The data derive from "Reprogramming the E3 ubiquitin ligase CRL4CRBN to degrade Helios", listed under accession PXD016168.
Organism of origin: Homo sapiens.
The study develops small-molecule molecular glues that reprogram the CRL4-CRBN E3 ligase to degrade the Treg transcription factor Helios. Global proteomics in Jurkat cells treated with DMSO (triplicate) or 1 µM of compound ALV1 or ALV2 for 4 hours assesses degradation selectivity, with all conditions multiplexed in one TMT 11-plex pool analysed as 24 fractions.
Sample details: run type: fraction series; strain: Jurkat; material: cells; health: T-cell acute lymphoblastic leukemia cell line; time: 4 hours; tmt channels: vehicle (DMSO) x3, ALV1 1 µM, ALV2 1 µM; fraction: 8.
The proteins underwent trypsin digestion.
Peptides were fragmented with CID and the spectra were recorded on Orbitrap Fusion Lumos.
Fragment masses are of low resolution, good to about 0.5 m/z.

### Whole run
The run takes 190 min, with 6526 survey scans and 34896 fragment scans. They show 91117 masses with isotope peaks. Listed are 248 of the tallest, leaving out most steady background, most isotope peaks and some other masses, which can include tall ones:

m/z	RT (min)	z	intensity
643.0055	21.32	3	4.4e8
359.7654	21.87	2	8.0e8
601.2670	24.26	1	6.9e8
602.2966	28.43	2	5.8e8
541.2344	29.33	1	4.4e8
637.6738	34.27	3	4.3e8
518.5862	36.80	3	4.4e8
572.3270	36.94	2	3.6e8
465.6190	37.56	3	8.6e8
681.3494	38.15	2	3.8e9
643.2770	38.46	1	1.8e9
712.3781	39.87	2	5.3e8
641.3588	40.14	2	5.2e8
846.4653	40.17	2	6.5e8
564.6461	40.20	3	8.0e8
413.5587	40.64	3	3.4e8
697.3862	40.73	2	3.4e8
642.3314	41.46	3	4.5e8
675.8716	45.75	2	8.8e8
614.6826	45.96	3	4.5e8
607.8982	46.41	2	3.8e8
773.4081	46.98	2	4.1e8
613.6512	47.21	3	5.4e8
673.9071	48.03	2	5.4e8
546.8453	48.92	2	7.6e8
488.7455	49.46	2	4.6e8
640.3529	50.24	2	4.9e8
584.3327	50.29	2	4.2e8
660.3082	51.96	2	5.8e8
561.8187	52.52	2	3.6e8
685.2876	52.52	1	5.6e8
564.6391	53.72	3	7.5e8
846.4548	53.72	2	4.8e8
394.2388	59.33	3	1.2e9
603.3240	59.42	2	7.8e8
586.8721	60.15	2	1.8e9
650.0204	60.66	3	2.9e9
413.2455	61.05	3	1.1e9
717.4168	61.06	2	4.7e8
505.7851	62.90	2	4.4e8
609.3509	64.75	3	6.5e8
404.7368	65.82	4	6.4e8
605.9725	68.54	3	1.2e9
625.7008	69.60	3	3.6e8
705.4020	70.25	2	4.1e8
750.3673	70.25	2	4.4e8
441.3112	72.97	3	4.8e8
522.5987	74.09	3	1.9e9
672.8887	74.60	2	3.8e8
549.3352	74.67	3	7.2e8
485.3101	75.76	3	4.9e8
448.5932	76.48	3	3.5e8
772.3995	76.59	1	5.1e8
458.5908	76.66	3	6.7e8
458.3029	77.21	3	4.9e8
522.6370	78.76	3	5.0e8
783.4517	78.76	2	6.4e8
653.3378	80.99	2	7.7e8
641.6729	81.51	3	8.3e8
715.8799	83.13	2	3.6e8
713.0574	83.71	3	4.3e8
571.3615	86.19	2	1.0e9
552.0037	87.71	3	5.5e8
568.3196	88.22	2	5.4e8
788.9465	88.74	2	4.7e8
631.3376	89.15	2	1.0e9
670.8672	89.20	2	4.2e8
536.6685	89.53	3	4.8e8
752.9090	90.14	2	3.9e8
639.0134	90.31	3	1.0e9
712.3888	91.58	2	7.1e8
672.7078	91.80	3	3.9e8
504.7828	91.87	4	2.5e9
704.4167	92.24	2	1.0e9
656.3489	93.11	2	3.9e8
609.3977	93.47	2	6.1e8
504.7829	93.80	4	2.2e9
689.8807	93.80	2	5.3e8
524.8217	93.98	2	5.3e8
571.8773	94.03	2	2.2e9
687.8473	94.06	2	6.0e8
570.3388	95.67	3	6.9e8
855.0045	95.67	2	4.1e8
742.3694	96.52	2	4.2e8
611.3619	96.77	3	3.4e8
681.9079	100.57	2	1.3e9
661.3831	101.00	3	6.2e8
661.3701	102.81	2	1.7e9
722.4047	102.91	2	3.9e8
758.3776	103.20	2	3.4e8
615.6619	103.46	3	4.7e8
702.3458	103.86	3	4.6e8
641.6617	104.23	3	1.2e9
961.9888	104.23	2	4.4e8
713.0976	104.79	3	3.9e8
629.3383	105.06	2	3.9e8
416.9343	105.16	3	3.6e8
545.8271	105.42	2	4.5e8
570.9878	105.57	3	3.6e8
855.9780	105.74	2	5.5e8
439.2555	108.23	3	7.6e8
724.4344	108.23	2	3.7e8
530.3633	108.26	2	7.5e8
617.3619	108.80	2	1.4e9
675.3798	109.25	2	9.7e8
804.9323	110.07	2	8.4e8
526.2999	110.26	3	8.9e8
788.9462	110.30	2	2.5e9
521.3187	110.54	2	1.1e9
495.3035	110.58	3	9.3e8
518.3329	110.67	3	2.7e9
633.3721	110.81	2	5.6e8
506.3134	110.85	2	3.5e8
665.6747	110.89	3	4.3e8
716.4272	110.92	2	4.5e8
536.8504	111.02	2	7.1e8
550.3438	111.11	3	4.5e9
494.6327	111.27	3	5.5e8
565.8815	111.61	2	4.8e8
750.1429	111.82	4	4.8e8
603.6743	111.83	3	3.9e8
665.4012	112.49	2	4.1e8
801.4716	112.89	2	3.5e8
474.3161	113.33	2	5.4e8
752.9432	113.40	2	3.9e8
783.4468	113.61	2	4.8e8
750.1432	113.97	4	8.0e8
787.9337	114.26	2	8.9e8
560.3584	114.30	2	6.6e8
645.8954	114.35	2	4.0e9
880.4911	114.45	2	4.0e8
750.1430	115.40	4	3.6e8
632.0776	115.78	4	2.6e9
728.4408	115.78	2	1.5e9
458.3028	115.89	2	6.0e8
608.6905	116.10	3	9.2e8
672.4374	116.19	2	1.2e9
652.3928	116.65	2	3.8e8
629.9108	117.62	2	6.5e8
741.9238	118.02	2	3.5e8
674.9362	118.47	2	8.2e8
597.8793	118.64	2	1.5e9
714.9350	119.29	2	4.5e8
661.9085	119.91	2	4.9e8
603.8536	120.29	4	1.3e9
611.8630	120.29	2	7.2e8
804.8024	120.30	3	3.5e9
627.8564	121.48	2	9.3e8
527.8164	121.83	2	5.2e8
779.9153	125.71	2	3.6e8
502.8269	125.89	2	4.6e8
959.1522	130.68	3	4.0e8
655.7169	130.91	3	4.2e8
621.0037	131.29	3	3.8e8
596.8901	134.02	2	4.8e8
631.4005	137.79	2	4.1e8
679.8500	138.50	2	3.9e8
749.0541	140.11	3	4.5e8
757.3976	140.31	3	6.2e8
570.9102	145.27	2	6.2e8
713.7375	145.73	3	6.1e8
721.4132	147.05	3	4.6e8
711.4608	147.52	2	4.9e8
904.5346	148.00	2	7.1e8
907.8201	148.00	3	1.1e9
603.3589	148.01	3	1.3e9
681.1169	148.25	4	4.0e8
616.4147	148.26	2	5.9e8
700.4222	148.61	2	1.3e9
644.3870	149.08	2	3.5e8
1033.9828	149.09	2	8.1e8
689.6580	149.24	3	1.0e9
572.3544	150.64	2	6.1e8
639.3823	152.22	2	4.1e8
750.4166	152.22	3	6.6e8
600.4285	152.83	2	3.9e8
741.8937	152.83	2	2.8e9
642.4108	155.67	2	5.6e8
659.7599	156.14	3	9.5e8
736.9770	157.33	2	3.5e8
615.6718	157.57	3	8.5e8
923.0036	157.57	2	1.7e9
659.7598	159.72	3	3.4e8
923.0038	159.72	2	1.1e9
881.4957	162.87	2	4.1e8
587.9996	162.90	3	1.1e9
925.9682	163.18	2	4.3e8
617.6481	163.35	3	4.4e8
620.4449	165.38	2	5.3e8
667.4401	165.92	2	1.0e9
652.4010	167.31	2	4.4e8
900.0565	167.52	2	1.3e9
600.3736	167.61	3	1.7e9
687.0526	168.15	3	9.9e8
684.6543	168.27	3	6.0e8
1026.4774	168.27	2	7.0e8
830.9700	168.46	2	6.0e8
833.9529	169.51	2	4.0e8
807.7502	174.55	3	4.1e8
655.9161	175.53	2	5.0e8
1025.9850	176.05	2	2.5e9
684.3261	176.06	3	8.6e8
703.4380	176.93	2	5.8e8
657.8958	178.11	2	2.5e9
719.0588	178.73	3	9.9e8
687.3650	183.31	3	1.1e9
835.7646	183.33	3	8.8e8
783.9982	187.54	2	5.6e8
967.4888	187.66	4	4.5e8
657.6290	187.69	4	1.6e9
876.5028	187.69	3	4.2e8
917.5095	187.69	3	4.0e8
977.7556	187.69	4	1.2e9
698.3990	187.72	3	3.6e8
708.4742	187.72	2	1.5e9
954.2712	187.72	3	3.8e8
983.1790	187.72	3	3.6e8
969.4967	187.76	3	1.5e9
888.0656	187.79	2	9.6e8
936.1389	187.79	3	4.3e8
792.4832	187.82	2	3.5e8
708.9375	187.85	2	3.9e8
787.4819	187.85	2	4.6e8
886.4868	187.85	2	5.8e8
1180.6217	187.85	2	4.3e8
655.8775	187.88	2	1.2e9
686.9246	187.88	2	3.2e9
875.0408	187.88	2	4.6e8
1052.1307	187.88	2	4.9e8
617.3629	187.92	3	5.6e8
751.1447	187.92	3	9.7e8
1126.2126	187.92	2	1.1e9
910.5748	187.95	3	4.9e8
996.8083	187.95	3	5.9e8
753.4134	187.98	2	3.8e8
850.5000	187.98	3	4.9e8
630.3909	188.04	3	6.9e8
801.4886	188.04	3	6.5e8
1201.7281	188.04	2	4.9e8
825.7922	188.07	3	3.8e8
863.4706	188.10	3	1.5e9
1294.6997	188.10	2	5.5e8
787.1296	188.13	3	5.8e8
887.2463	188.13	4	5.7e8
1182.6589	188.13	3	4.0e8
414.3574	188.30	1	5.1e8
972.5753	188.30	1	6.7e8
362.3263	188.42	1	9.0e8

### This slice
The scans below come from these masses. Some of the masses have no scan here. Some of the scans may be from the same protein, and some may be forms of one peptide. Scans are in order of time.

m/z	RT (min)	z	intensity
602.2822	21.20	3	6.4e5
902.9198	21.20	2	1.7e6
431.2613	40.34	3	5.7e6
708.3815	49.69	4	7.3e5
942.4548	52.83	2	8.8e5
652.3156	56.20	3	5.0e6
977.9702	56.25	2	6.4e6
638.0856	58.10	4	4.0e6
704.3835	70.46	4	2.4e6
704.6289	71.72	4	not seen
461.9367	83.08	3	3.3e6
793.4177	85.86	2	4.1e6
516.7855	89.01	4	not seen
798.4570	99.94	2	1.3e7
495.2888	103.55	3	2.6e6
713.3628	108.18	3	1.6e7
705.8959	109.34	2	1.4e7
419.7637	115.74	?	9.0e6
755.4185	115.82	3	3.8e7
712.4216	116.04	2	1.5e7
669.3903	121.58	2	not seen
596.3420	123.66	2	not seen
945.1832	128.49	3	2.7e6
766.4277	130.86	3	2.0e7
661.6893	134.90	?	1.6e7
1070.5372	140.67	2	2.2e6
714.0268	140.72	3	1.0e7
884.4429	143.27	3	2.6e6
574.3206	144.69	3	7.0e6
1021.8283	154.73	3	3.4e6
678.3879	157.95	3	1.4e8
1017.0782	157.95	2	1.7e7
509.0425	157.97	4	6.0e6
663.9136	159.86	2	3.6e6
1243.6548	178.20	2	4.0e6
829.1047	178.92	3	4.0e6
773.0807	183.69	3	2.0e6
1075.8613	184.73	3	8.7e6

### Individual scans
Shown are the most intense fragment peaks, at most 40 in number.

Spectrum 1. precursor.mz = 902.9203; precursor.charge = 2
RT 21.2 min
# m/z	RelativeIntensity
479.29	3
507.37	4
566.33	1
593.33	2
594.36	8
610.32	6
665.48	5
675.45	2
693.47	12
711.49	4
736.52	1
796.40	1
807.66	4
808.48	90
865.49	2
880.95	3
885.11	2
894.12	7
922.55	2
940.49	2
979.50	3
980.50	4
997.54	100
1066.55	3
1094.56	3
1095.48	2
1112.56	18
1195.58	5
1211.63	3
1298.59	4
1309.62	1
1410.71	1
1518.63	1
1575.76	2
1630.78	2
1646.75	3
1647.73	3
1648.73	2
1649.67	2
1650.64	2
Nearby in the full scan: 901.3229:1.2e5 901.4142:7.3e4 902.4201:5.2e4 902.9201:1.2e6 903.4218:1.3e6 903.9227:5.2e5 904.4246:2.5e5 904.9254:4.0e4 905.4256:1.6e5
Ion assignments:
ion	m/z
y5	610.32
y7	796.40
y10	997.54
y11	1112.56
y12	1211.63
y13	1298.59
b3	507.37
b4	594.36
b5	693.47
b6	808.48
b10	1066.55
b11	1195.58
b12	1309.62
b13	1410.71
b15	1630.78
y10-H2O	979.50
y10-NH3	980.50
y11-H2O	1094.56
b5-H2O	675.45
a5	665.48
parent-H2O++	894.12
Assignment: (tmt)-GGYSVN(deam)GGSGENTYGR, 99%
From: Serine/threonine-protein kinase SMG1 (SMG1, Q96Q15) (or a close relative)

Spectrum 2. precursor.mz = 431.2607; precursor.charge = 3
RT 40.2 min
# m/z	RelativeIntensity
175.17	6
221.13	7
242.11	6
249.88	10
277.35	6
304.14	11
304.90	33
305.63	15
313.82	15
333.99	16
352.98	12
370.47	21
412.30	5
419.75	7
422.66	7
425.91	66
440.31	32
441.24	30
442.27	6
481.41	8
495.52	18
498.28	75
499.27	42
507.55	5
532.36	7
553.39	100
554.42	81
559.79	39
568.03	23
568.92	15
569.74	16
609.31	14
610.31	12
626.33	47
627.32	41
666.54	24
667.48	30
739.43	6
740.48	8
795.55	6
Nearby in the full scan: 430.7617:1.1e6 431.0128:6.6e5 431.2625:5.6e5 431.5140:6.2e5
Ion assignments:
ion	m/z
y1	175.17
y2	304.14
y3	441.24
y4	498.28
y4++	249.88
y5	626.33
y5++	313.82
y6	739.43
y6++	370.47
b2	440.31
b3	553.39
b4	666.54
b4++	333.99
b8++	559.79
y5-NH3	609.31
a2	412.30
y3 M+1	442.27
Assignment: (tmt)-PILLQGHER, 99%
From: Eukaryotic translation initiation factor 3 subunit I (EIF3I, Q13347)

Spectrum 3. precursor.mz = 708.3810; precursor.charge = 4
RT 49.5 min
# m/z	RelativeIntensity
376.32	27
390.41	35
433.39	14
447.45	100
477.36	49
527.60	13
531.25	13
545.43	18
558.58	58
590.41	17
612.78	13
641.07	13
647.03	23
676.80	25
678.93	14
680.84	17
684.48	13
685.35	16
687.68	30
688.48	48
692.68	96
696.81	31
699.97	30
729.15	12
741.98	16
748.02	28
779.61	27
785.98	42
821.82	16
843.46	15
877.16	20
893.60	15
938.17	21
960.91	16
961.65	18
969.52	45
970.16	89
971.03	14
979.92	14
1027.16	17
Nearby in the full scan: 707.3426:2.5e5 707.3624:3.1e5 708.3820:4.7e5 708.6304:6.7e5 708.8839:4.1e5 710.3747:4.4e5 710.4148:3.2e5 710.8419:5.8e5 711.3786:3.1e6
Ion assignments:
ion	m/z
y1	376.32
y2	477.36
y3	590.41
y11++	729.15
y16++	969.52
y16+++	647.03
b3	545.43
b5++	390.41
b6	893.60
b6++	447.45
b19+++	748.02
b16-H2O++	938.17
b11-H2O++ or y17-H2O+++	678.93
b5 or b20-H2O+++	779.61
Assignment: (tmt)-ITTPHNPAQGQPHLNGM(ox)SNITK(tmt), 99%
From: Poly(A) polymerase gamma (PAPOLG, Q9BWT3)

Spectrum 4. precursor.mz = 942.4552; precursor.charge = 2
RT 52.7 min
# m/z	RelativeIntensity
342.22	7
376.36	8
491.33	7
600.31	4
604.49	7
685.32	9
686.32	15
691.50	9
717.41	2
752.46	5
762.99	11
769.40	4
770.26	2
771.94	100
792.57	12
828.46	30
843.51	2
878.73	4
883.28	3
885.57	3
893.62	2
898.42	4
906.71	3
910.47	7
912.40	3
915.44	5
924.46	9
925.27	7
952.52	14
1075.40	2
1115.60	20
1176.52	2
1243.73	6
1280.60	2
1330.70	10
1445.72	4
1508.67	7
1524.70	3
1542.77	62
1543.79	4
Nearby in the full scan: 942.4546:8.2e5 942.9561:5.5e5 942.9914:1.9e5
Ion assignments:
ion	m/z
y1	376.36
y2	491.33
y3	604.49
y4	691.50
y5	792.57
y6	952.52
y7	1115.60
y8	1243.73
y9	1330.70
y10	1445.72
y11	1542.77
y11++	771.94
y12++	828.46
y13++	885.57
b3	342.22
b7	769.40
b11	1280.60
b13	1508.67
y11-H2O	1524.70
y11-H2O++	762.99
b7-NH3	752.46
b8-NH3	915.44
b9-NH3	1075.40
b10-NH3	1176.52
b7 M+1	770.26
y11 M+1	1543.79
Assignment: NNLPDSQYC(cam)TSLDK(tmt), 99%
From: Sentrin-specific protease 7 (SENP7, Q9BQF6)

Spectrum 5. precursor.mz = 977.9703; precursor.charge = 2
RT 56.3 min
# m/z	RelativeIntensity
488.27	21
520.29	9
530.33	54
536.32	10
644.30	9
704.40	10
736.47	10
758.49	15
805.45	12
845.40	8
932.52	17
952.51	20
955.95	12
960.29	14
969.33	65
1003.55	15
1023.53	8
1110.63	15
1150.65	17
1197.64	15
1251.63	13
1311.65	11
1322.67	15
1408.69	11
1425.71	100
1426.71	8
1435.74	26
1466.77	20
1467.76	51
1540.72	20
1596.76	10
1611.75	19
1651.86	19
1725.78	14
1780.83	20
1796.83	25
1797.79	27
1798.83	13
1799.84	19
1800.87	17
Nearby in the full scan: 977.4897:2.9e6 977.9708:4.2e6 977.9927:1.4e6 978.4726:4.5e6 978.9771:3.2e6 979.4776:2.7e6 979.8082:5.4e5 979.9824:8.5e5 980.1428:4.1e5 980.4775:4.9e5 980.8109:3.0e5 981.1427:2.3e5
Ion assignments:
ion	m/z
y4	520.29
y6	704.40
y7	805.45
y8	952.51
y9	1023.53
y10	1110.63
y11	1197.64
y12	1311.65
y13	1425.71
y14	1540.72
y15	1611.75
b3	530.33
b4	644.30
b5	758.49
b6	845.40
b7	932.52
b8	1003.55
b9	1150.65
b10	1251.63
b11	1322.67
b12	1435.74
b14	1651.86
b15	1780.83
y13-NH3	1408.69
parent-H2O++	969.33
y13 M+1	1426.71
Assignment: (tmt)-NADNNSSAFTALSEER, 99%
From: Golgin subfamily B member 1 (GOLGB1, Q14789)

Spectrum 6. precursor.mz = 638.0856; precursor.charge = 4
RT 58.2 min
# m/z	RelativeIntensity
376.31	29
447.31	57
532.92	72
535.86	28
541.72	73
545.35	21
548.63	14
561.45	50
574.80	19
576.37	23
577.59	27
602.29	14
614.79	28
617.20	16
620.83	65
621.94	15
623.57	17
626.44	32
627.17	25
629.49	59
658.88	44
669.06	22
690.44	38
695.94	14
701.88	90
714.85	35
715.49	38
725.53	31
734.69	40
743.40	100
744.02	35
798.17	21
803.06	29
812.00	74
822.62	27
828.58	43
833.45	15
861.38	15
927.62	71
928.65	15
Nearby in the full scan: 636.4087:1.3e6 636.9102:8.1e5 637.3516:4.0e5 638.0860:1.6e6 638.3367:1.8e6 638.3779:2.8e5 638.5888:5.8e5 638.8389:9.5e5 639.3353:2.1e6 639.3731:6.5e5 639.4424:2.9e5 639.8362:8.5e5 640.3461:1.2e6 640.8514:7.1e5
Ion assignments:
ion	m/z
y1	376.31
y2	447.31
y3	576.37
y4	690.44
y10++	714.85
y11++	743.40
y12++	812.00
y12+++	541.72
y13++	861.38
y13+++	574.80
y16+++	669.06
b3	545.35
b5	715.49
b6	828.58
b7	927.62
b8++	532.92
b9++	561.45
b13++	822.62
b15+++	620.83
b16+++	658.88
b18+++	725.53
y12-H2O++	803.06
b4 or y8++	602.29
b7 M+1	928.65
Assignment: (tmt)-LSN(deam)GLLVHGPQC(cam)HSENEAK(tmt), 95%
From: 5'-3' exoribonuclease 1 (XRN1, Q8IZH2)

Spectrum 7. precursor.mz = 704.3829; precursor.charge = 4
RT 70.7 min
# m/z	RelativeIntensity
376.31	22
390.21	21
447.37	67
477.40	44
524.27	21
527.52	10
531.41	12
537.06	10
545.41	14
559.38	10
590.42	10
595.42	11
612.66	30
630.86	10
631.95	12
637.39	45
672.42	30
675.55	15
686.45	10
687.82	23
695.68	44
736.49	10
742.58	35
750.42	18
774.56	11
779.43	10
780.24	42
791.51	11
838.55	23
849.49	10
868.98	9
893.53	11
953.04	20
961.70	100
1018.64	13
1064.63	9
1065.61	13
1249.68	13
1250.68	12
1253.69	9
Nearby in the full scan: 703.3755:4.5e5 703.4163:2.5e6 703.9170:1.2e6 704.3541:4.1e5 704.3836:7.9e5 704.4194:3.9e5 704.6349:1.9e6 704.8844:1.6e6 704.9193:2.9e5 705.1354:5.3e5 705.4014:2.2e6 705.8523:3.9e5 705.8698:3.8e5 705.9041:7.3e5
Compared with scan 3, the neutral mass is about 15.99 Da lighter. Recurring here: that scan's b3, b5++, b6, b6++, y1, y2 and y3. Moved by the same mass, divided by the ion's charge: scan 3's b19+++ to 742.58, y16++ to 961.70.
Ion assignments:
ion	m/z
y1	376.31
y2	477.40
y3	590.42
y5	791.51
y10++	672.42
y16++	961.70
y17++	1018.64
b3	545.41
b5	779.43
b5++	390.21
b6	893.53
b6++	447.37
b9++	595.42
b11++	687.82
b12++	736.49
b15+++	612.66
b16+++	631.95
b17+++	675.55
b19+++	742.58
b20+++	780.24
y4-H2O	686.45
b3-H2O	527.52
Assignment: (tmt)-ITTPHNPAQGQPHLNGMSNITK(tmt), 99%
From: Poly(A) polymerase gamma (PAPOLG, Q9BWT3)

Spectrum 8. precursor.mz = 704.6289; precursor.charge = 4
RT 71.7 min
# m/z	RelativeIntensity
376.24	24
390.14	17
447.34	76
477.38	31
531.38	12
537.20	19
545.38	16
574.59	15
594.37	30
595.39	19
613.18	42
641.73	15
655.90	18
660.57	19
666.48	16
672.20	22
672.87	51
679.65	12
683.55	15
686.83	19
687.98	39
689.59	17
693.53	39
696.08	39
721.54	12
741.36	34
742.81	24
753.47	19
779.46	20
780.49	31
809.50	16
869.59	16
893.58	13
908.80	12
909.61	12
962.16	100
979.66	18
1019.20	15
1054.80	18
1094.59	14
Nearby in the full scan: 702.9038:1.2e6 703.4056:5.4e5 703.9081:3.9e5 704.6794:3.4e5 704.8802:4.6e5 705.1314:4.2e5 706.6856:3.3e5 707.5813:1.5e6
Against scan 7, this peptide measures about 0.98 Da heavier. The peaks in common include scan 7's b6, b6++, b11++, b20+++, y1, y2, y10++ and y16++.
Ion assignments:
ion	m/z
y1	376.24
y2	477.38
y7	979.66
y8	1094.59
y10++	672.87
y11++	721.54
y16++	962.16
y17++	1019.20
b3	545.38
b5	779.46
b6	893.58
b6++	447.34
b11++	687.98
b15+++	613.18
b20+++	780.49
b13+++ or y13-H2O+++	537.20
Assignment: (tmt)-ITTPHNPAQGQPHLN(deam)GMSNITK(tmt), 90%
From: Poly(A) polymerase gamma (PAPOLG, Q9BWT3)

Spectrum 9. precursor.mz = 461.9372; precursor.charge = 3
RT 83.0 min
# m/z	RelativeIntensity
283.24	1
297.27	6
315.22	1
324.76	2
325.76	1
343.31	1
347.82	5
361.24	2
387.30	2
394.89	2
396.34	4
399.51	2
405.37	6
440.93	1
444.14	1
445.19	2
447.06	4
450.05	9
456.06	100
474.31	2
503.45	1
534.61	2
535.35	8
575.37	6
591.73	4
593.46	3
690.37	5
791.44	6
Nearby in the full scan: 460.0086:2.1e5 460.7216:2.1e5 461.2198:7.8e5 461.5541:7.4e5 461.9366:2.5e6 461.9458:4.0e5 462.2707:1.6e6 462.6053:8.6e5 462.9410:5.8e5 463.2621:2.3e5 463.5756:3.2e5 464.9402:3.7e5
Ion assignments:
ion	m/z
y5	690.37
y6	791.44
b3	593.46
b3++	297.27
b5++	405.37
Assignment: (tmt)-ILHTDTIWR, 99%
From: F-box only protein 31 (FBXO31, Q5XUX0)

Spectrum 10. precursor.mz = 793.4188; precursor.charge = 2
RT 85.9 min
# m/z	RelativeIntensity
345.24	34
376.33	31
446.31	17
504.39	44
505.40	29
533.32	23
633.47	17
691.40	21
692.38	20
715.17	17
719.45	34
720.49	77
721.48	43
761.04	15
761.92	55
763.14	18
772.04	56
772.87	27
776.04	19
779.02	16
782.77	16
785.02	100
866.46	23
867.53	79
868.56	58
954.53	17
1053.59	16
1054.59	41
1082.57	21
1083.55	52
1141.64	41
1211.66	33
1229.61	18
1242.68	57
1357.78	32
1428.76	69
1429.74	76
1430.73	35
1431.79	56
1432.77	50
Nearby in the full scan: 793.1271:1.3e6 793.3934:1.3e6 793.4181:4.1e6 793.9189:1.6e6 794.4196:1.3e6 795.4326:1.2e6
Ion assignments:
ion	m/z
y1	376.33
y2	504.39
y3	633.47
y4	720.49
y5	867.53
y6	1053.59
b1	345.24
b2	446.31
b3	533.32
b4	719.45
b5	866.46
b7	1082.57
a4	691.40
y4 M+1	721.48
Assignment: (tmt)-DTSWFSEQK(tmt), 99%
From: Protein SLX4IP (SLX4IP, Q5VYV7)

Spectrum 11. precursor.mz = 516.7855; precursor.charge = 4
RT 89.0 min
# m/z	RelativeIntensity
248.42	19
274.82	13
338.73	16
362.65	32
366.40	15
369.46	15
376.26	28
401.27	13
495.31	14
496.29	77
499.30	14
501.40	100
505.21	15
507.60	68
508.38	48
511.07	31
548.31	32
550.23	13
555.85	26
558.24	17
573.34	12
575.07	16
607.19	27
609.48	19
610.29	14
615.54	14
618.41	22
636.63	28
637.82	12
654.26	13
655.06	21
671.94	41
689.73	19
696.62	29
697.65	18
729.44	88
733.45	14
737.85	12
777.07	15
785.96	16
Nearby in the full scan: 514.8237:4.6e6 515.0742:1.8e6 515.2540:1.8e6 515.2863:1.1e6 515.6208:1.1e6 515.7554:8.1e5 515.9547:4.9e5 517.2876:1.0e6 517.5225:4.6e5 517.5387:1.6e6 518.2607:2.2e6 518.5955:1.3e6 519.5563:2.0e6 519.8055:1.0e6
Ion assignments: -
Assignment: unidentified

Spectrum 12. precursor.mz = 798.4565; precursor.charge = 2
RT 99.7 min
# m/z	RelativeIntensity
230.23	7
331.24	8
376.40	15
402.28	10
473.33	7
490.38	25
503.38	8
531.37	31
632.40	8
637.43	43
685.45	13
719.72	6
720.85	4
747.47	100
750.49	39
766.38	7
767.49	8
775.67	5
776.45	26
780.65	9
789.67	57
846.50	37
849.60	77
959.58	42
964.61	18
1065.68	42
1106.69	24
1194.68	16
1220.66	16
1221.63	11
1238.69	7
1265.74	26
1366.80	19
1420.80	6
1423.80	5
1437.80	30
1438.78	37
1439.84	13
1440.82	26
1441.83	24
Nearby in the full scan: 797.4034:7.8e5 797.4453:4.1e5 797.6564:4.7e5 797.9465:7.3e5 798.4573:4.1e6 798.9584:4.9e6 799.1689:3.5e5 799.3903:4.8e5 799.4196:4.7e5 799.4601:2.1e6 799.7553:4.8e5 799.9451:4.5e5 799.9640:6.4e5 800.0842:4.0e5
Ion assignments:
ion	m/z
y1	376.40
y2	490.38
y3	637.43
y4	750.49
y5	849.60
y6	964.61
y7	1065.68
y8	1194.68
y9	1265.74
b1	331.24
b2	402.28
b3	531.37
b4	632.40
b5	747.47
b6	846.50
b7	959.58
b8	1106.69
b9	1220.66
y2-NH3	473.33
a3	503.38
parent-H2O++	789.67
b9 M+1	1221.63
Assignment: (tmt)-TAETDVLFNK(tmt), 99%
From: PMS1 protein homolog 1 (PMS1, P54277)

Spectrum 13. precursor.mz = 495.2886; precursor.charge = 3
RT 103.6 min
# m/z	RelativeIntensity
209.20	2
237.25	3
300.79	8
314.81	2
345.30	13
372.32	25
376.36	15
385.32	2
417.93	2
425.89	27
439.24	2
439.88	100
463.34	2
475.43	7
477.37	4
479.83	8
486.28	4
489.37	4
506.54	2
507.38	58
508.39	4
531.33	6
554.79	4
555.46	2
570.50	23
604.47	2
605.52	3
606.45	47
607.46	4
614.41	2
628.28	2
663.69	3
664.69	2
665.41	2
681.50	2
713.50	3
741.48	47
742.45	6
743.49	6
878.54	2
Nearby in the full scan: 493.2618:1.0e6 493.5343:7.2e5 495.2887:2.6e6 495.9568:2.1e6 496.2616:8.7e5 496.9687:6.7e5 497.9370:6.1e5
Ion assignments:
ion	m/z
y1	376.36
y2	507.38
y3	606.45
y4++	372.32
y6++	477.37
y7++	570.50
b1	345.30
b2	531.33
b4	741.48
b5	878.54
b5++	439.88
b7++	554.79
y2 M+1	508.39
y3 M+1	607.46
b4 M+1	742.45
Assignment: (tmt)-DWPLHVMK(tmt), 99%
From: Serine/threonine-protein kinase SMG1 (SMG1, Q96Q15)

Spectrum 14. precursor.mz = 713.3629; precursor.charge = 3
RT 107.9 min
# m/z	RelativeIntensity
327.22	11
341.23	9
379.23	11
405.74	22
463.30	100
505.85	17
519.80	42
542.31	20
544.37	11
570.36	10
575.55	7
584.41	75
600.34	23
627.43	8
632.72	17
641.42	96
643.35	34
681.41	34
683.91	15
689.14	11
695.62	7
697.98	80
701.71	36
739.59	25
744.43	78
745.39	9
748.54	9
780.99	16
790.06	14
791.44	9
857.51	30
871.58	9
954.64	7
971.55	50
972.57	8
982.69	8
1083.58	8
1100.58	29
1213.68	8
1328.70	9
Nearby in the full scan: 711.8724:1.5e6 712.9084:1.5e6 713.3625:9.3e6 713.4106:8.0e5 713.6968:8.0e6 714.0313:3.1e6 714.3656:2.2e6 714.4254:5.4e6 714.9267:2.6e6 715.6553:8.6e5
Ion assignments:
ion	m/z
y3	379.23
y4	542.31
y5	643.35
y6	744.43
y7	857.51
y8	971.55
y9	1100.58
y10	1213.68
y11	1328.70
b3	544.37
b4	681.41
b4++	341.23
b5++	405.74
b6++	463.30
b7++	519.80
b8++	584.41
b9++	641.42
b10++	697.98
b11++	748.54
b15++	982.69
y8-NH3	954.64
y9-NH3	1083.58
b8-H2O++	575.55
b10-H2O++	689.14
b11-H2O++	739.59
b12-H2O++	790.06
b13-H2O++	871.58
y6 M+1	745.39
y8 M+1	972.57
Assignment: (tmt)-INSHEDLENLTTYGFR, 99%
From: PMS1 protein homolog 1 (PMS1, P54277)

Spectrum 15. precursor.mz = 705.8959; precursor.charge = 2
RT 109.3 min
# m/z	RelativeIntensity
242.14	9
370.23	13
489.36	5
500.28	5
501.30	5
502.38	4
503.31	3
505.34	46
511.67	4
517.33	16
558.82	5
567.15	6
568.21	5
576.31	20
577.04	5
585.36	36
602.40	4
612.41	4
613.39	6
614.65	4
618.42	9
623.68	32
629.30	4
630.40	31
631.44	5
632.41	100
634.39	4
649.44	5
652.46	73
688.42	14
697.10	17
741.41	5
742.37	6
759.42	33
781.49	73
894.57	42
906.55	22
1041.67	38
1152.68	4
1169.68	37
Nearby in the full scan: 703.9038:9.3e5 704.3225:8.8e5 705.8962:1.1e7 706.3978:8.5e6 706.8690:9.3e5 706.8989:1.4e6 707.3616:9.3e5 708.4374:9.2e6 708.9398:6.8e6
Ion assignments:
ion	m/z
y2	505.34
y3	652.46
y4	781.49
y5	894.57
y6	1041.67
y7	1169.68
y7++	585.36
y8++	649.44
b2	242.14
b3	370.23
b4	517.33
b5	630.40
b6	759.42
b7	906.55
b8++	632.41
y3-H2O	634.39
y7-NH3	1152.68
y7-H2O++	576.31
b4-NH3	500.28
b5-H2O	612.41
b5-NH3	613.39
b6-H2O	741.41
b6-NH3	742.37
a4	489.36
a5	602.40
parent-H2O++	697.10
b5 M+1	631.44
Assignment: LQQFLEFK(tmt)E, 99%
From: Nucleoporin NDC1 (NDC1, Q9BTX1)

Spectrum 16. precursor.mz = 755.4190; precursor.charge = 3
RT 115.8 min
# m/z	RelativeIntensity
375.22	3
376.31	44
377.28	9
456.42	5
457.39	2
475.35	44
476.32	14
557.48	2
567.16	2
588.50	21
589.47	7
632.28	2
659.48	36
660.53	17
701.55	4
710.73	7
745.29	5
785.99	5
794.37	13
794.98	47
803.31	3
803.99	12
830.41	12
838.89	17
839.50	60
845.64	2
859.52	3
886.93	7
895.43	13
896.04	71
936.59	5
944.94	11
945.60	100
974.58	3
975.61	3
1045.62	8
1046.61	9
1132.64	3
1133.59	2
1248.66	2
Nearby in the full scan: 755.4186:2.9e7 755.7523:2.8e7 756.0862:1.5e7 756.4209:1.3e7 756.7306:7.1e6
Ion assignments:
ion	m/z
y1	376.31
y2	475.35
y3	588.50
y4	659.48
y6	845.64
b2	456.42
b3	557.48
b6	859.52
b7	974.58
b8	1045.62
b15++	838.89
b16++	895.43
b17++	944.94
b12-H2O++	701.55
b14-H2O++	794.37
y1 M+1	377.28
y2 M+1	476.32
y3 M+1	589.47
y4 M+1	660.53
Assignment: (tmt)-LITSNTDASDGDSVALVK(tmt), 99%
From: Golgin subfamily B member 1 (GOLGB1, Q14789)

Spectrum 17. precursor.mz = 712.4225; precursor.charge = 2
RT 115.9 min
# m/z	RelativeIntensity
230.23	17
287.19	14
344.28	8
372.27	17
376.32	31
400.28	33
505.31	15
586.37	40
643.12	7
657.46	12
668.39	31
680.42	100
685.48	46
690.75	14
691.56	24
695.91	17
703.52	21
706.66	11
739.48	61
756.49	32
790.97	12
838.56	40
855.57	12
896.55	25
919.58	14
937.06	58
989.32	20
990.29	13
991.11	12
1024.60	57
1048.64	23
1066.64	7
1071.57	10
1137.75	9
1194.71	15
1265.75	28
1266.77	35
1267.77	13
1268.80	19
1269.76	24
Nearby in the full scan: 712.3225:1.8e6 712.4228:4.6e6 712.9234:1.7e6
Ion assignments:
ion	m/z
y1	376.32
y2	505.31
y3	668.39
y4	739.48
y5	838.56
y6	1024.60
y7	1137.75
b1	287.19
b2	400.28
b3	586.37
b4	685.48
b5	756.49
b6	919.58
b7	1048.64
a2	372.27
a4	657.46
parent-H2O++	703.52
Assignment: (tmt)-GIWVAYEK(tmt), 99%
From: Beta/gamma crystallin domain-containing protein 1 (CRYBG1, Q9Y4K1)

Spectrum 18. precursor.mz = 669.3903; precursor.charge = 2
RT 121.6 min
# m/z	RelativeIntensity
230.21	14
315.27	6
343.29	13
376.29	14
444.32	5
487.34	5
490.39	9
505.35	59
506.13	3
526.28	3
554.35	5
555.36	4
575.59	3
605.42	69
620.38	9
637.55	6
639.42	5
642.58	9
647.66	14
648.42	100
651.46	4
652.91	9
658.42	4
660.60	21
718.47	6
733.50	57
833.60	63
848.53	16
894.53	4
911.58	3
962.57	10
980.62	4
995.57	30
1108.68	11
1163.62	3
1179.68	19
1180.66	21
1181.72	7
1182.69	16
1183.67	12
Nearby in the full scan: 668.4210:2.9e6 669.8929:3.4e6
Ion assignments:
ion	m/z
y1	376.29
y2	505.35
y3	620.38
y4	733.50
y5	848.53
y6	995.57
b1	343.29
b2	490.39
b3	605.42
b4	718.47
b5	833.60
b6	962.57
y2-H2O	487.34
a1	315.27
parent-H2O++	660.60
Assignment: (tmt)-LFDLDEK(tmt), 99%
From: Protein SAAL1 (SAAL1, Q96ER3)

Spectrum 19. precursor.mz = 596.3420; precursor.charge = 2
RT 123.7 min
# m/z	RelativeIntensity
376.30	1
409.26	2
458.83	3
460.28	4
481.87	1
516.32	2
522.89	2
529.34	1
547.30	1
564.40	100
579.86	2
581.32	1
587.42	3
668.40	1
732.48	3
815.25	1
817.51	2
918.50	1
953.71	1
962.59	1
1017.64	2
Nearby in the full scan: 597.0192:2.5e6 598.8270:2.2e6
Ion assignments:
ion	m/z
y3	460.28
b4	732.48
b6	1017.64
parent-H2O++	587.42
Assignment: (tmt)-LM(ox)LEWVR, 90%
From: Protein SAAL1 (SAAL1, Q96ER3)

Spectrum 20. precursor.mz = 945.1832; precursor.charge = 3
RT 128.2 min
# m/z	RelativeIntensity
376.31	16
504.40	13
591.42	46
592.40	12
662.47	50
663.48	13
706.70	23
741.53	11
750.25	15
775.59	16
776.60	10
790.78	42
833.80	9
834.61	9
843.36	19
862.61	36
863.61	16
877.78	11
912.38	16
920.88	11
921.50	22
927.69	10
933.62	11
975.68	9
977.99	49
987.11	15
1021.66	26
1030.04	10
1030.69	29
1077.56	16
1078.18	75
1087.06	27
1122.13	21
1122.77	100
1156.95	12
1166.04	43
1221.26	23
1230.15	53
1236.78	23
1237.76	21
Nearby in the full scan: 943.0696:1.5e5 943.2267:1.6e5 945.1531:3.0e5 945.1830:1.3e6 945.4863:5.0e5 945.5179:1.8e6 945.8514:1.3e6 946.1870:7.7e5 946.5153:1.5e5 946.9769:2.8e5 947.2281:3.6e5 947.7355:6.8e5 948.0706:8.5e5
Ion assignments:
ion	m/z
y1	376.31
y2	504.40
y3	591.42
y4	662.47
y5	775.59
y6	862.61
y7	975.68
y10	1236.78
b12++	706.70
b13++	750.25
b15++	843.36
b19++	1030.04
b20++	1087.06
b21++	1122.13
b22++	1166.04
y3 M+1	592.40
y4 M+1	663.48
y5 M+1	776.60
y6 M+1	863.61
y10 M+1	1237.76
Assignment: (tmt)-LHLGSSLDSSNASVSSSLSLASQK(tmt), 90%
From: Calcium/calmodulin-dependent protein kinase type 1D (CAMK1D, Q8IU85)

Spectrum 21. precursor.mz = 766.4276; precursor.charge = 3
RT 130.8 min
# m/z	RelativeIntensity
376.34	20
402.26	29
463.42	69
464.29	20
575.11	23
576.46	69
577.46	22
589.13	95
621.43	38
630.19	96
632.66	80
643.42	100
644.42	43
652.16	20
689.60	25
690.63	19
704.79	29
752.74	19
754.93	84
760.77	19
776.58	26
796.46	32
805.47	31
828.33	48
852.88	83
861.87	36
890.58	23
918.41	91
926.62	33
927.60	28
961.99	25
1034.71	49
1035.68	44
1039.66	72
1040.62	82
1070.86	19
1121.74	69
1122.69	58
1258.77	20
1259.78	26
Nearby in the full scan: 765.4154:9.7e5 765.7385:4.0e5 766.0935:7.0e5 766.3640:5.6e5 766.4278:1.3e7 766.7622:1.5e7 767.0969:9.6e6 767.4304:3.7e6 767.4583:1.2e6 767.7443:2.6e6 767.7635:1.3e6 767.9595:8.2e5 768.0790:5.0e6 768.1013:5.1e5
Ion assignments:
ion	m/z
y1	376.34
y2	463.42
y3	576.46
y4	689.60
y5	776.58
y6	890.58
y8	1034.71
y9	1121.74
y10	1258.77
y10++	630.19
y13++	828.33
b2	402.26
b4	643.42
b6	926.62
b7	1039.66
b8++	589.13
b9++	632.66
b11++	704.79
b14++	861.87
b15++	918.41
b16++	961.99
b10-H2O++	652.16
b12-H2O++	752.74
parent-H2O+++	760.77
y2 M+1	464.29
y3 M+1	577.46
b4 M+1	644.42
y9 M+1	1122.69
Assignment: (tmt)-GDIQPWLHSGSNSLLSK(tmt), 99%
From: Protein zwilch homolog (ZWILCH, Q9H900)

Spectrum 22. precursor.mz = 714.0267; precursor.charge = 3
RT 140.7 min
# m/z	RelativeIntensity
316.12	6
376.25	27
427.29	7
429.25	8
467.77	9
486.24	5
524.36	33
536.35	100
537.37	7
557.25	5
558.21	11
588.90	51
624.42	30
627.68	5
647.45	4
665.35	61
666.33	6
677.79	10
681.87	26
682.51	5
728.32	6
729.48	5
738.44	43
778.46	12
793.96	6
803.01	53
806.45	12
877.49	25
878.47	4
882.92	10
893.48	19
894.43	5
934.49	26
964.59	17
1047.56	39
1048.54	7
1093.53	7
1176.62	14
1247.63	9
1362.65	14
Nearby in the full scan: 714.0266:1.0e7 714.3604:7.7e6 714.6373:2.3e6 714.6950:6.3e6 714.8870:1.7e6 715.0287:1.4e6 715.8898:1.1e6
Ion assignments:
ion	m/z
y1	376.25
y2	536.35
y3	665.35
y4	778.46
y5	893.48
y6	964.59
y7	1093.53
b6	806.45
b7	877.49
b8	934.49
b8++	467.77
b9	1047.56
b9++	524.36
b10	1176.62
b10++	588.90
b11	1247.63
b11++	624.42
b12	1362.65
b12++	681.87
b13++	738.44
b14++	803.01
y3-H2O	647.45
b14-H2O++	793.96
b15++ or y15++	882.92
y2 M+1	537.37
y3 M+1	666.33
b7 M+1	878.47
y5 M+1	894.43
b9 M+1	1048.54
Assignment: (tmt)-FGGDEAAGLEADLEC(cam)K(tmt), 99%
From: Alanine--tRNA ligase, cytoplasmic (AARS1, P49588)

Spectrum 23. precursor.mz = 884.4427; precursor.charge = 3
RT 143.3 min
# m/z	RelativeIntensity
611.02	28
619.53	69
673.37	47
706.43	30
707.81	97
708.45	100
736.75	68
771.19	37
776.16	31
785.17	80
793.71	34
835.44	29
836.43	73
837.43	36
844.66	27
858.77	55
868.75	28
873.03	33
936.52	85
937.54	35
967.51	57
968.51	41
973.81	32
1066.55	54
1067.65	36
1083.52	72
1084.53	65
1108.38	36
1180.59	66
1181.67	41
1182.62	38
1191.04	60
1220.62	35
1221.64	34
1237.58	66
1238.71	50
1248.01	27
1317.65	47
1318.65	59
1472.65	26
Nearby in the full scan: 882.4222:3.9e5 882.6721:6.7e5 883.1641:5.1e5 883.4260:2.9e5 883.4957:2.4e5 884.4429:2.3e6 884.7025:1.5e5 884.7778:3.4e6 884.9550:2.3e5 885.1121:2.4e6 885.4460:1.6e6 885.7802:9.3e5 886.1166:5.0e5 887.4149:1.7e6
Ion assignments:
ion	m/z
y6	706.43
y7	835.44
y8	936.52
y9	1083.52
y10	1220.62
y10++	611.02
y11	1317.65
y12++	707.81
y13++	736.75
y14++	793.71
b5	673.37
b6	836.43
b7	967.51
b8	1066.55
b9	1180.59
b10	1237.58
b13++	785.17
b14++	858.77
b16++	973.81
b20++	1191.04
b6 M+1	837.43
y8 M+1	937.54
b7 M+1	968.51
b9 M+1	1181.67
b10 M+1	1238.71
Assignment: (tmt)-GSEGLYMVNGPPHFTESTVFPR, 99%
From: Eukaryotic translation initiation factor 2A (EIF2A, Q9BY44)

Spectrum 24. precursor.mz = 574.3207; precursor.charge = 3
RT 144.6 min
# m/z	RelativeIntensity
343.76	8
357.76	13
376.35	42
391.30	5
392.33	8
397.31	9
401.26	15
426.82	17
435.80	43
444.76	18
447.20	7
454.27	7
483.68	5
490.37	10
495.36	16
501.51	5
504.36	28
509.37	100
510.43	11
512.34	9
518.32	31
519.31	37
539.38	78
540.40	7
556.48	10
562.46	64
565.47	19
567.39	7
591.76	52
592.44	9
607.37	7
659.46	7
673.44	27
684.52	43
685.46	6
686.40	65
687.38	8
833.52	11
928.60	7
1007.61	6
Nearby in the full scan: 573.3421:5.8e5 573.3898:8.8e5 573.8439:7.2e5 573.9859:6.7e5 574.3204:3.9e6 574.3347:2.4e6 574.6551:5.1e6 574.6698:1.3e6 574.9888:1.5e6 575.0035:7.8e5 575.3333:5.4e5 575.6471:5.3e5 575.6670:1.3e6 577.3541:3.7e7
Ion assignments:
ion	m/z
y1	376.35
y2	539.38
y3	686.40
y3++	343.76
y4	833.52
y6	1007.61
y6++	504.36
b2	454.27
b3	567.39
b4++	357.76
b5++	401.26
b6++	444.76
b7++	518.32
b8++	591.76
b9++	673.44
y6-H2O++	495.36
b5-H2O++	392.33
b6-H2O++	435.80
b7-H2O++	509.37
y2 M+1	540.40
y3 M+1	687.38
Assignment: (tmt)-SHIFSSFFYK(tmt), 99%
From: Sentrin-specific protease 7 (SENP7, Q9BQF6)

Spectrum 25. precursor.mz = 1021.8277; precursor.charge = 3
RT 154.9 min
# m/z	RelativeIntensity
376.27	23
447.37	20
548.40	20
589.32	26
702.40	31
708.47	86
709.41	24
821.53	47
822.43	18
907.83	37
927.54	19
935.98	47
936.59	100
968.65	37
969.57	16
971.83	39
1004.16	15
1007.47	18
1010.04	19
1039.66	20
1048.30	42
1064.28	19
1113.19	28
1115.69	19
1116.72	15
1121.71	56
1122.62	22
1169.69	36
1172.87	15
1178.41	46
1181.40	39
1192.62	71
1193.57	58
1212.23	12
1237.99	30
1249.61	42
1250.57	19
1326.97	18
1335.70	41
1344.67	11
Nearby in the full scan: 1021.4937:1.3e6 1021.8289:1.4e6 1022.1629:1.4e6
Ion assignments: -
Assignment: none found

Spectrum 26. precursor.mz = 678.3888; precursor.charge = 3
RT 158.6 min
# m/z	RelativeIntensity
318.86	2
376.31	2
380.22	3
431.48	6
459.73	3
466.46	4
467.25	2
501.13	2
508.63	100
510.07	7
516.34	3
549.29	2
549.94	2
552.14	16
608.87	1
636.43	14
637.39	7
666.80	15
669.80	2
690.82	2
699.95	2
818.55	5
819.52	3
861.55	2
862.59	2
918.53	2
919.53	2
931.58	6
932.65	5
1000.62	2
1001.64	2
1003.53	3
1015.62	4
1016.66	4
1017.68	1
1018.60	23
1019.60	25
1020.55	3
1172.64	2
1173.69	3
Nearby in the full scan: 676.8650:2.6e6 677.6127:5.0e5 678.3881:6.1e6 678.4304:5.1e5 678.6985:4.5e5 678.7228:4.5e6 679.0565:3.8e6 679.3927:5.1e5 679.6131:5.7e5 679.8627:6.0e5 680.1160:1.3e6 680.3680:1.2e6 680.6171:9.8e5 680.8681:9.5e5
Ion assignments:
ion	m/z
y1	376.31
y3	636.43
y5	861.55
y5++	431.48
y6	918.53
y6++	459.73
y7	1015.62
y7++	508.63
y8++	552.14
b5	818.55
b6	931.58
b7	1018.60
b7++	510.07
b9	1172.64
b7-H2O	1000.62
y3 M+1	637.39
b5 M+1	819.52
Assignment: (tmt)-INDFVLSPGPQPYK(tmt), 99%
From: Eukaryotic translation initiation factor 2A (EIF2A, Q9BY44)

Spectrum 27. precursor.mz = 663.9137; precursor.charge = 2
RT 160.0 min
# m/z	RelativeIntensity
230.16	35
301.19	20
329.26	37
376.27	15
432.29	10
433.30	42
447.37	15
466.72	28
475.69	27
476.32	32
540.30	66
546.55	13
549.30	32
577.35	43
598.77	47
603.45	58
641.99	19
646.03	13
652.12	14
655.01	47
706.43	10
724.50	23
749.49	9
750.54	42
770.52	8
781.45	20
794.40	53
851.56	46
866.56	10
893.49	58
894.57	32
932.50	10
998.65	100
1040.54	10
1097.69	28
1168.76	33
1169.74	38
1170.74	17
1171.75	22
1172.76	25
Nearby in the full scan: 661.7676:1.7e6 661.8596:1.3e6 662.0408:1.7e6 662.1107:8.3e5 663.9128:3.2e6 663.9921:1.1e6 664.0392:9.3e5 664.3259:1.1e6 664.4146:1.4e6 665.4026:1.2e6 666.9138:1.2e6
Ion assignments:
ion	m/z
y1	376.27
y2	433.30
y3	546.55
y4	603.45
y5	750.54
y6	851.56
y7	998.65
b1	329.26
b2	476.32
b3	577.35
b4	724.50
b5	781.45
b4-H2O	706.43
a1	301.19
a3	549.30
a6	866.56
parent-H2O++	655.01
Assignment: (tmt)-VFTFGLGK(tmt), 99%
From: Beta/gamma crystallin domain-containing protein 1 (CRYBG1, Q9Y4K1)

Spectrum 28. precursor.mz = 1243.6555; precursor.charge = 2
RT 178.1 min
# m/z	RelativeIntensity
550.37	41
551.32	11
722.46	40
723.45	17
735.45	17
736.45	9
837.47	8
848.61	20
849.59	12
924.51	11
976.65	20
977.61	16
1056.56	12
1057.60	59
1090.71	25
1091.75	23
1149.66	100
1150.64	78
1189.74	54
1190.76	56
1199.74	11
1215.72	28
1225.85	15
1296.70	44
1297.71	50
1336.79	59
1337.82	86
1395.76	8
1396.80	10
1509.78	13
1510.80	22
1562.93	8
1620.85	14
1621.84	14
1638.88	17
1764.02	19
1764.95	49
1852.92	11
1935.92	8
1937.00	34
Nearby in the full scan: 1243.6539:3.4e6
Ion assignments:
ion	m/z
y3	550.37
y5	722.46
y6	837.47
y7	924.51
y9	1149.66
y10	1296.70
y11	1395.76
y12	1509.78
b5	735.45
b6	848.61
b7	976.65
b8	1090.71
b9	1189.74
b10	1336.79
b14	1764.02
b16	1935.92
y13-NH3	1620.85
y3 M+1	551.32
y5 M+1	723.45
b5 M+1	736.45
b6 M+1	849.59
y9 M+1	1150.64
y13-NH3 M+1	1621.84
Assignment: (tmt)-IGSFTIQNVFPQSDGDSSK(tmt) picked at isotope +1, 95%
From: Heat shock 70 kDa protein 4L (HSPA4L, O95757)

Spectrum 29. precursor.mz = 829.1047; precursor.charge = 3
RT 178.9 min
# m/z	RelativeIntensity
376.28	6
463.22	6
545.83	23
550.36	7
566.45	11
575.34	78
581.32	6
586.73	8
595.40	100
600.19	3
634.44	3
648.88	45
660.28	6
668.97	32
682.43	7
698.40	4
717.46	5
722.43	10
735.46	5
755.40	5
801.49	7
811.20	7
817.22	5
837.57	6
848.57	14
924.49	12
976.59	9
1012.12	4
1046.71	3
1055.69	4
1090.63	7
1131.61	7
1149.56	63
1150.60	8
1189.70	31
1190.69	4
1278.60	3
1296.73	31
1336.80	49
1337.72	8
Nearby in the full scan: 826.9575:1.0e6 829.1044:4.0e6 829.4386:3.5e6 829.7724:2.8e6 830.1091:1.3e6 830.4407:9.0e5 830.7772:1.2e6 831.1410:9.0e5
Ion assignments:
ion	m/z
y1	376.28
y3	550.36
y5	722.43
y6	837.57
y7	924.49
y9	1149.56
y9++	575.34
y10	1296.73
y10++	648.88
y11++	698.40
y12++	755.40
b4	634.44
b5	735.46
b6	848.57
b7	976.59
b8	1090.63
b8++	545.83
b9	1189.70
b9++	595.40
b10	1336.80
b10++	668.97
b17++	1012.12
b18++	1055.69
y9-H2O	1131.61
y9-H2O++	566.45
b18-H2O++	1046.71
y9 M+1	1150.60
b9 M+1	1190.69
b10 M+1	1337.72
Assignment: (tmt)-IGSFTIQNVFPQSDGDSSK(tmt), 99%
From: Heat shock 70 kDa protein 4L (HSPA4L, O95757)

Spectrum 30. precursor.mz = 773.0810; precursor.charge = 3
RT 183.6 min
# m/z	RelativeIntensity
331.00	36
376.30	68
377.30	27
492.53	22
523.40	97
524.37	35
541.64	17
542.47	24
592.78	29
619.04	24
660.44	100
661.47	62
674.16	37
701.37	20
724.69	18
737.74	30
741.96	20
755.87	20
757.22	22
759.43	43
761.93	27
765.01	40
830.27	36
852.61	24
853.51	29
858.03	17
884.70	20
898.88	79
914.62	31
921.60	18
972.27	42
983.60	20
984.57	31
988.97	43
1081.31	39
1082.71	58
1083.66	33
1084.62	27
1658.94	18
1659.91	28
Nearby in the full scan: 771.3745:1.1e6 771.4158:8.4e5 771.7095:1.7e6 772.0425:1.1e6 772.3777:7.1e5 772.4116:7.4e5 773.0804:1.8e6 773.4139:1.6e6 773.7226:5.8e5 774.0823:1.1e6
Ion assignments:
ion	m/z
y1	376.30
y2	523.40
y3	660.44
y3++	331.00
y4	759.43
y13++	914.62
b5	852.61
b6	983.60
b6++	492.53
b7	1082.71
b7++	541.64
b8++	592.78
y10-H2O++	724.69
y2 M+1	524.37
b7 M+1	1083.66
Assignment: (tmt)-IFFTNMVTC(cam)SQVHFK(tmt), 99%
From: Protein zwilch homolog (ZWILCH, Q9H900)

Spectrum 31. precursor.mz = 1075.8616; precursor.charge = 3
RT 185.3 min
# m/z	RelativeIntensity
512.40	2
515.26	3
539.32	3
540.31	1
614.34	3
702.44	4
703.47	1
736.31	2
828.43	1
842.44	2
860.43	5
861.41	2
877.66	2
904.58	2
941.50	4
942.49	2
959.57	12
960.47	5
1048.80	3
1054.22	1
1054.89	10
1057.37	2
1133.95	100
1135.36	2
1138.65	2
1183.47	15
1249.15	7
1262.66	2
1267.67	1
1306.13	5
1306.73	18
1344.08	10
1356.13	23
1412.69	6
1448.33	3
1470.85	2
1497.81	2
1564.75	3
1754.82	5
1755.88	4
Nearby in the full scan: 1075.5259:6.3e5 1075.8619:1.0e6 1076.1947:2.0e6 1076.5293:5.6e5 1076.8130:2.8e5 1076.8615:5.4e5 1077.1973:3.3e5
Ion assignments: -
Assignment: no peptide assigned

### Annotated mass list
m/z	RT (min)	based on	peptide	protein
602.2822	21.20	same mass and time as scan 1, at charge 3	(tmt)-GGYSVN(deam)GGSGENTYGR	SMG1 (or a close relative)
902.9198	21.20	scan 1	(tmt)-GGYSVN(deam)GGSGENTYGR	SMG1 (or a close relative)
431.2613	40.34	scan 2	(tmt)-PILLQGHER	EIF3I
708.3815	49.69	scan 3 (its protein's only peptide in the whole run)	(tmt)-ITTPHNPAQGQPHLNGM(ox)SNITK(tmt)	PAPOLG (rests on one peptide)
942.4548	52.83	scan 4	NNLPDSQYC(cam)TSLDK(tmt)	SENP7
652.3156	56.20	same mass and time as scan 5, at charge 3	(tmt)-NADNNSSAFTALSEER	GOLGB1
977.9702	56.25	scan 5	(tmt)-NADNNSSAFTALSEER	GOLGB1
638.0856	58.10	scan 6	(tmt)-LSN(deam)GLLVHGPQC(cam)HSENEAK(tmt)	XRN1
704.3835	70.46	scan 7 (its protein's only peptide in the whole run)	(tmt)-ITTPHNPAQGQPHLNGMSNITK(tmt)	PAPOLG (rests on one peptide)
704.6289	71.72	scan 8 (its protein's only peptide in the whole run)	(tmt)-ITTPHNPAQGQPHLN(deam)GMSNITK(tmt)	PAPOLG (rests on one peptide)
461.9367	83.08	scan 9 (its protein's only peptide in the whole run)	(tmt)-ILHTDTIWR	FBXO31 (rests on one peptide)
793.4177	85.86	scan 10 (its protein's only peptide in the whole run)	(tmt)-DTSWFSEQK(tmt)	SLX4IP (rests on one peptide)
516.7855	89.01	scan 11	not assigned	-
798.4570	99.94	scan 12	(tmt)-TAETDVLFNK(tmt)	PMS1
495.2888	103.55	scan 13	(tmt)-DWPLHVMK(tmt)	SMG1
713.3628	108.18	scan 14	(tmt)-INSHEDLENLTTYGFR	PMS1
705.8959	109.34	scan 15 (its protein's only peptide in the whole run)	LQQFLEFK(tmt)E	NDC1 (rests on one peptide)
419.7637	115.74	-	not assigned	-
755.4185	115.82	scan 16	(tmt)-LITSNTDASDGDSVALVK(tmt)	GOLGB1
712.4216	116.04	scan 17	(tmt)-GIWVAYEK(tmt)	CRYBG1
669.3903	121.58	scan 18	(tmt)-LFDLDEK(tmt)	SAAL1
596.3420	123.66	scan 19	(tmt)-LM(ox)LEWVR	SAAL1
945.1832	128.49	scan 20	(tmt)-LHLGSSLDSSNASVSSSLSLASQK(tmt)	CAMK1D
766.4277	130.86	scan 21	(tmt)-GDIQPWLHSGSNSLLSK(tmt)	ZWILCH
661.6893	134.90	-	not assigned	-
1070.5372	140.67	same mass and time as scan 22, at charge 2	(tmt)-FGGDEAAGLEADLEC(cam)K(tmt)	AARS1
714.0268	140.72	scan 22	(tmt)-FGGDEAAGLEADLEC(cam)K(tmt)	AARS1
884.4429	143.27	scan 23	(tmt)-GSEGLYMVNGPPHFTESTVFPR	EIF2A
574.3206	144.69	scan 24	(tmt)-SHIFSSFFYK(tmt)	SENP7
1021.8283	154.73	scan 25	not assigned	-
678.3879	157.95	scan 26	(tmt)-INDFVLSPGPQPYK(tmt)	EIF2A
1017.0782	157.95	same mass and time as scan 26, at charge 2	(tmt)-INDFVLSPGPQPYK(tmt)	EIF2A
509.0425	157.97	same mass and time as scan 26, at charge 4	(tmt)-INDFVLSPGPQPYK(tmt)	EIF2A
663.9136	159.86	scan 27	(tmt)-VFTFGLGK(tmt)	CRYBG1
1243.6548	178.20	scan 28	(tmt)-IGSFTIQNVFPQSDGDSSK(tmt) picked at isotope +1	HSPA4L
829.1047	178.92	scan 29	(tmt)-IGSFTIQNVFPQSDGDSSK(tmt)	HSPA4L
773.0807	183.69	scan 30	(tmt)-IFFTNMVTC(cam)SQVHFK(tmt)	ZWILCH
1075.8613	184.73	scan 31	not assigned	-

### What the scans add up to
- Scans 1 and 13: 2 peptides of Serine/threonine-protein kinase SMG1 (SMG1, Q96Q15). These scans cover residues 86-101 and 2274-2281 of its 3661 residues. 1 of the peptides could also come from a close relative.
- Scans 4 and 24: 2 peptides of Sentrin-specific protease 7 (SENP7, Q9BQF6). These scans cover residues 308-321 and 801-810 of its 1050 residues.
- Scans 5 and 16: 2 peptides of Golgin subfamily B member 1 (GOLGB1, Q14789). These scans cover residues 731-746 and 1125-1142 of its 3259 residues.
- Scans 12 and 14: 2 peptides of PMS1 protein homolog 1 (PMS1, P54277). These scans cover residues 78-93 and 363-372 of its 932 residues.
- Scans 17 and 27: 2 peptides of Beta/gamma crystallin domain-containing protein 1 (CRYBG1, Q9Y4K1). These scans cover residues 1156-1163 and 1679-1686 of its 2131 residues.
- Scans 18 and 19: 2 peptides of Protein SAAL1 (SAAL1, Q96ER3). These scans cover residues 210-223 of its 474 residues.
- Scans 21 and 30: 2 peptides of Protein zwilch homolog (ZWILCH, Q9H900). These scans cover residues 380-396 and 577-591 of its 591 residues.
- Scans 23 and 26: 2 peptides of Eukaryotic translation initiation factor 2A (EIF2A, Q9BY44). These scans cover residues 12-33 and 170-183 of its 585 residues.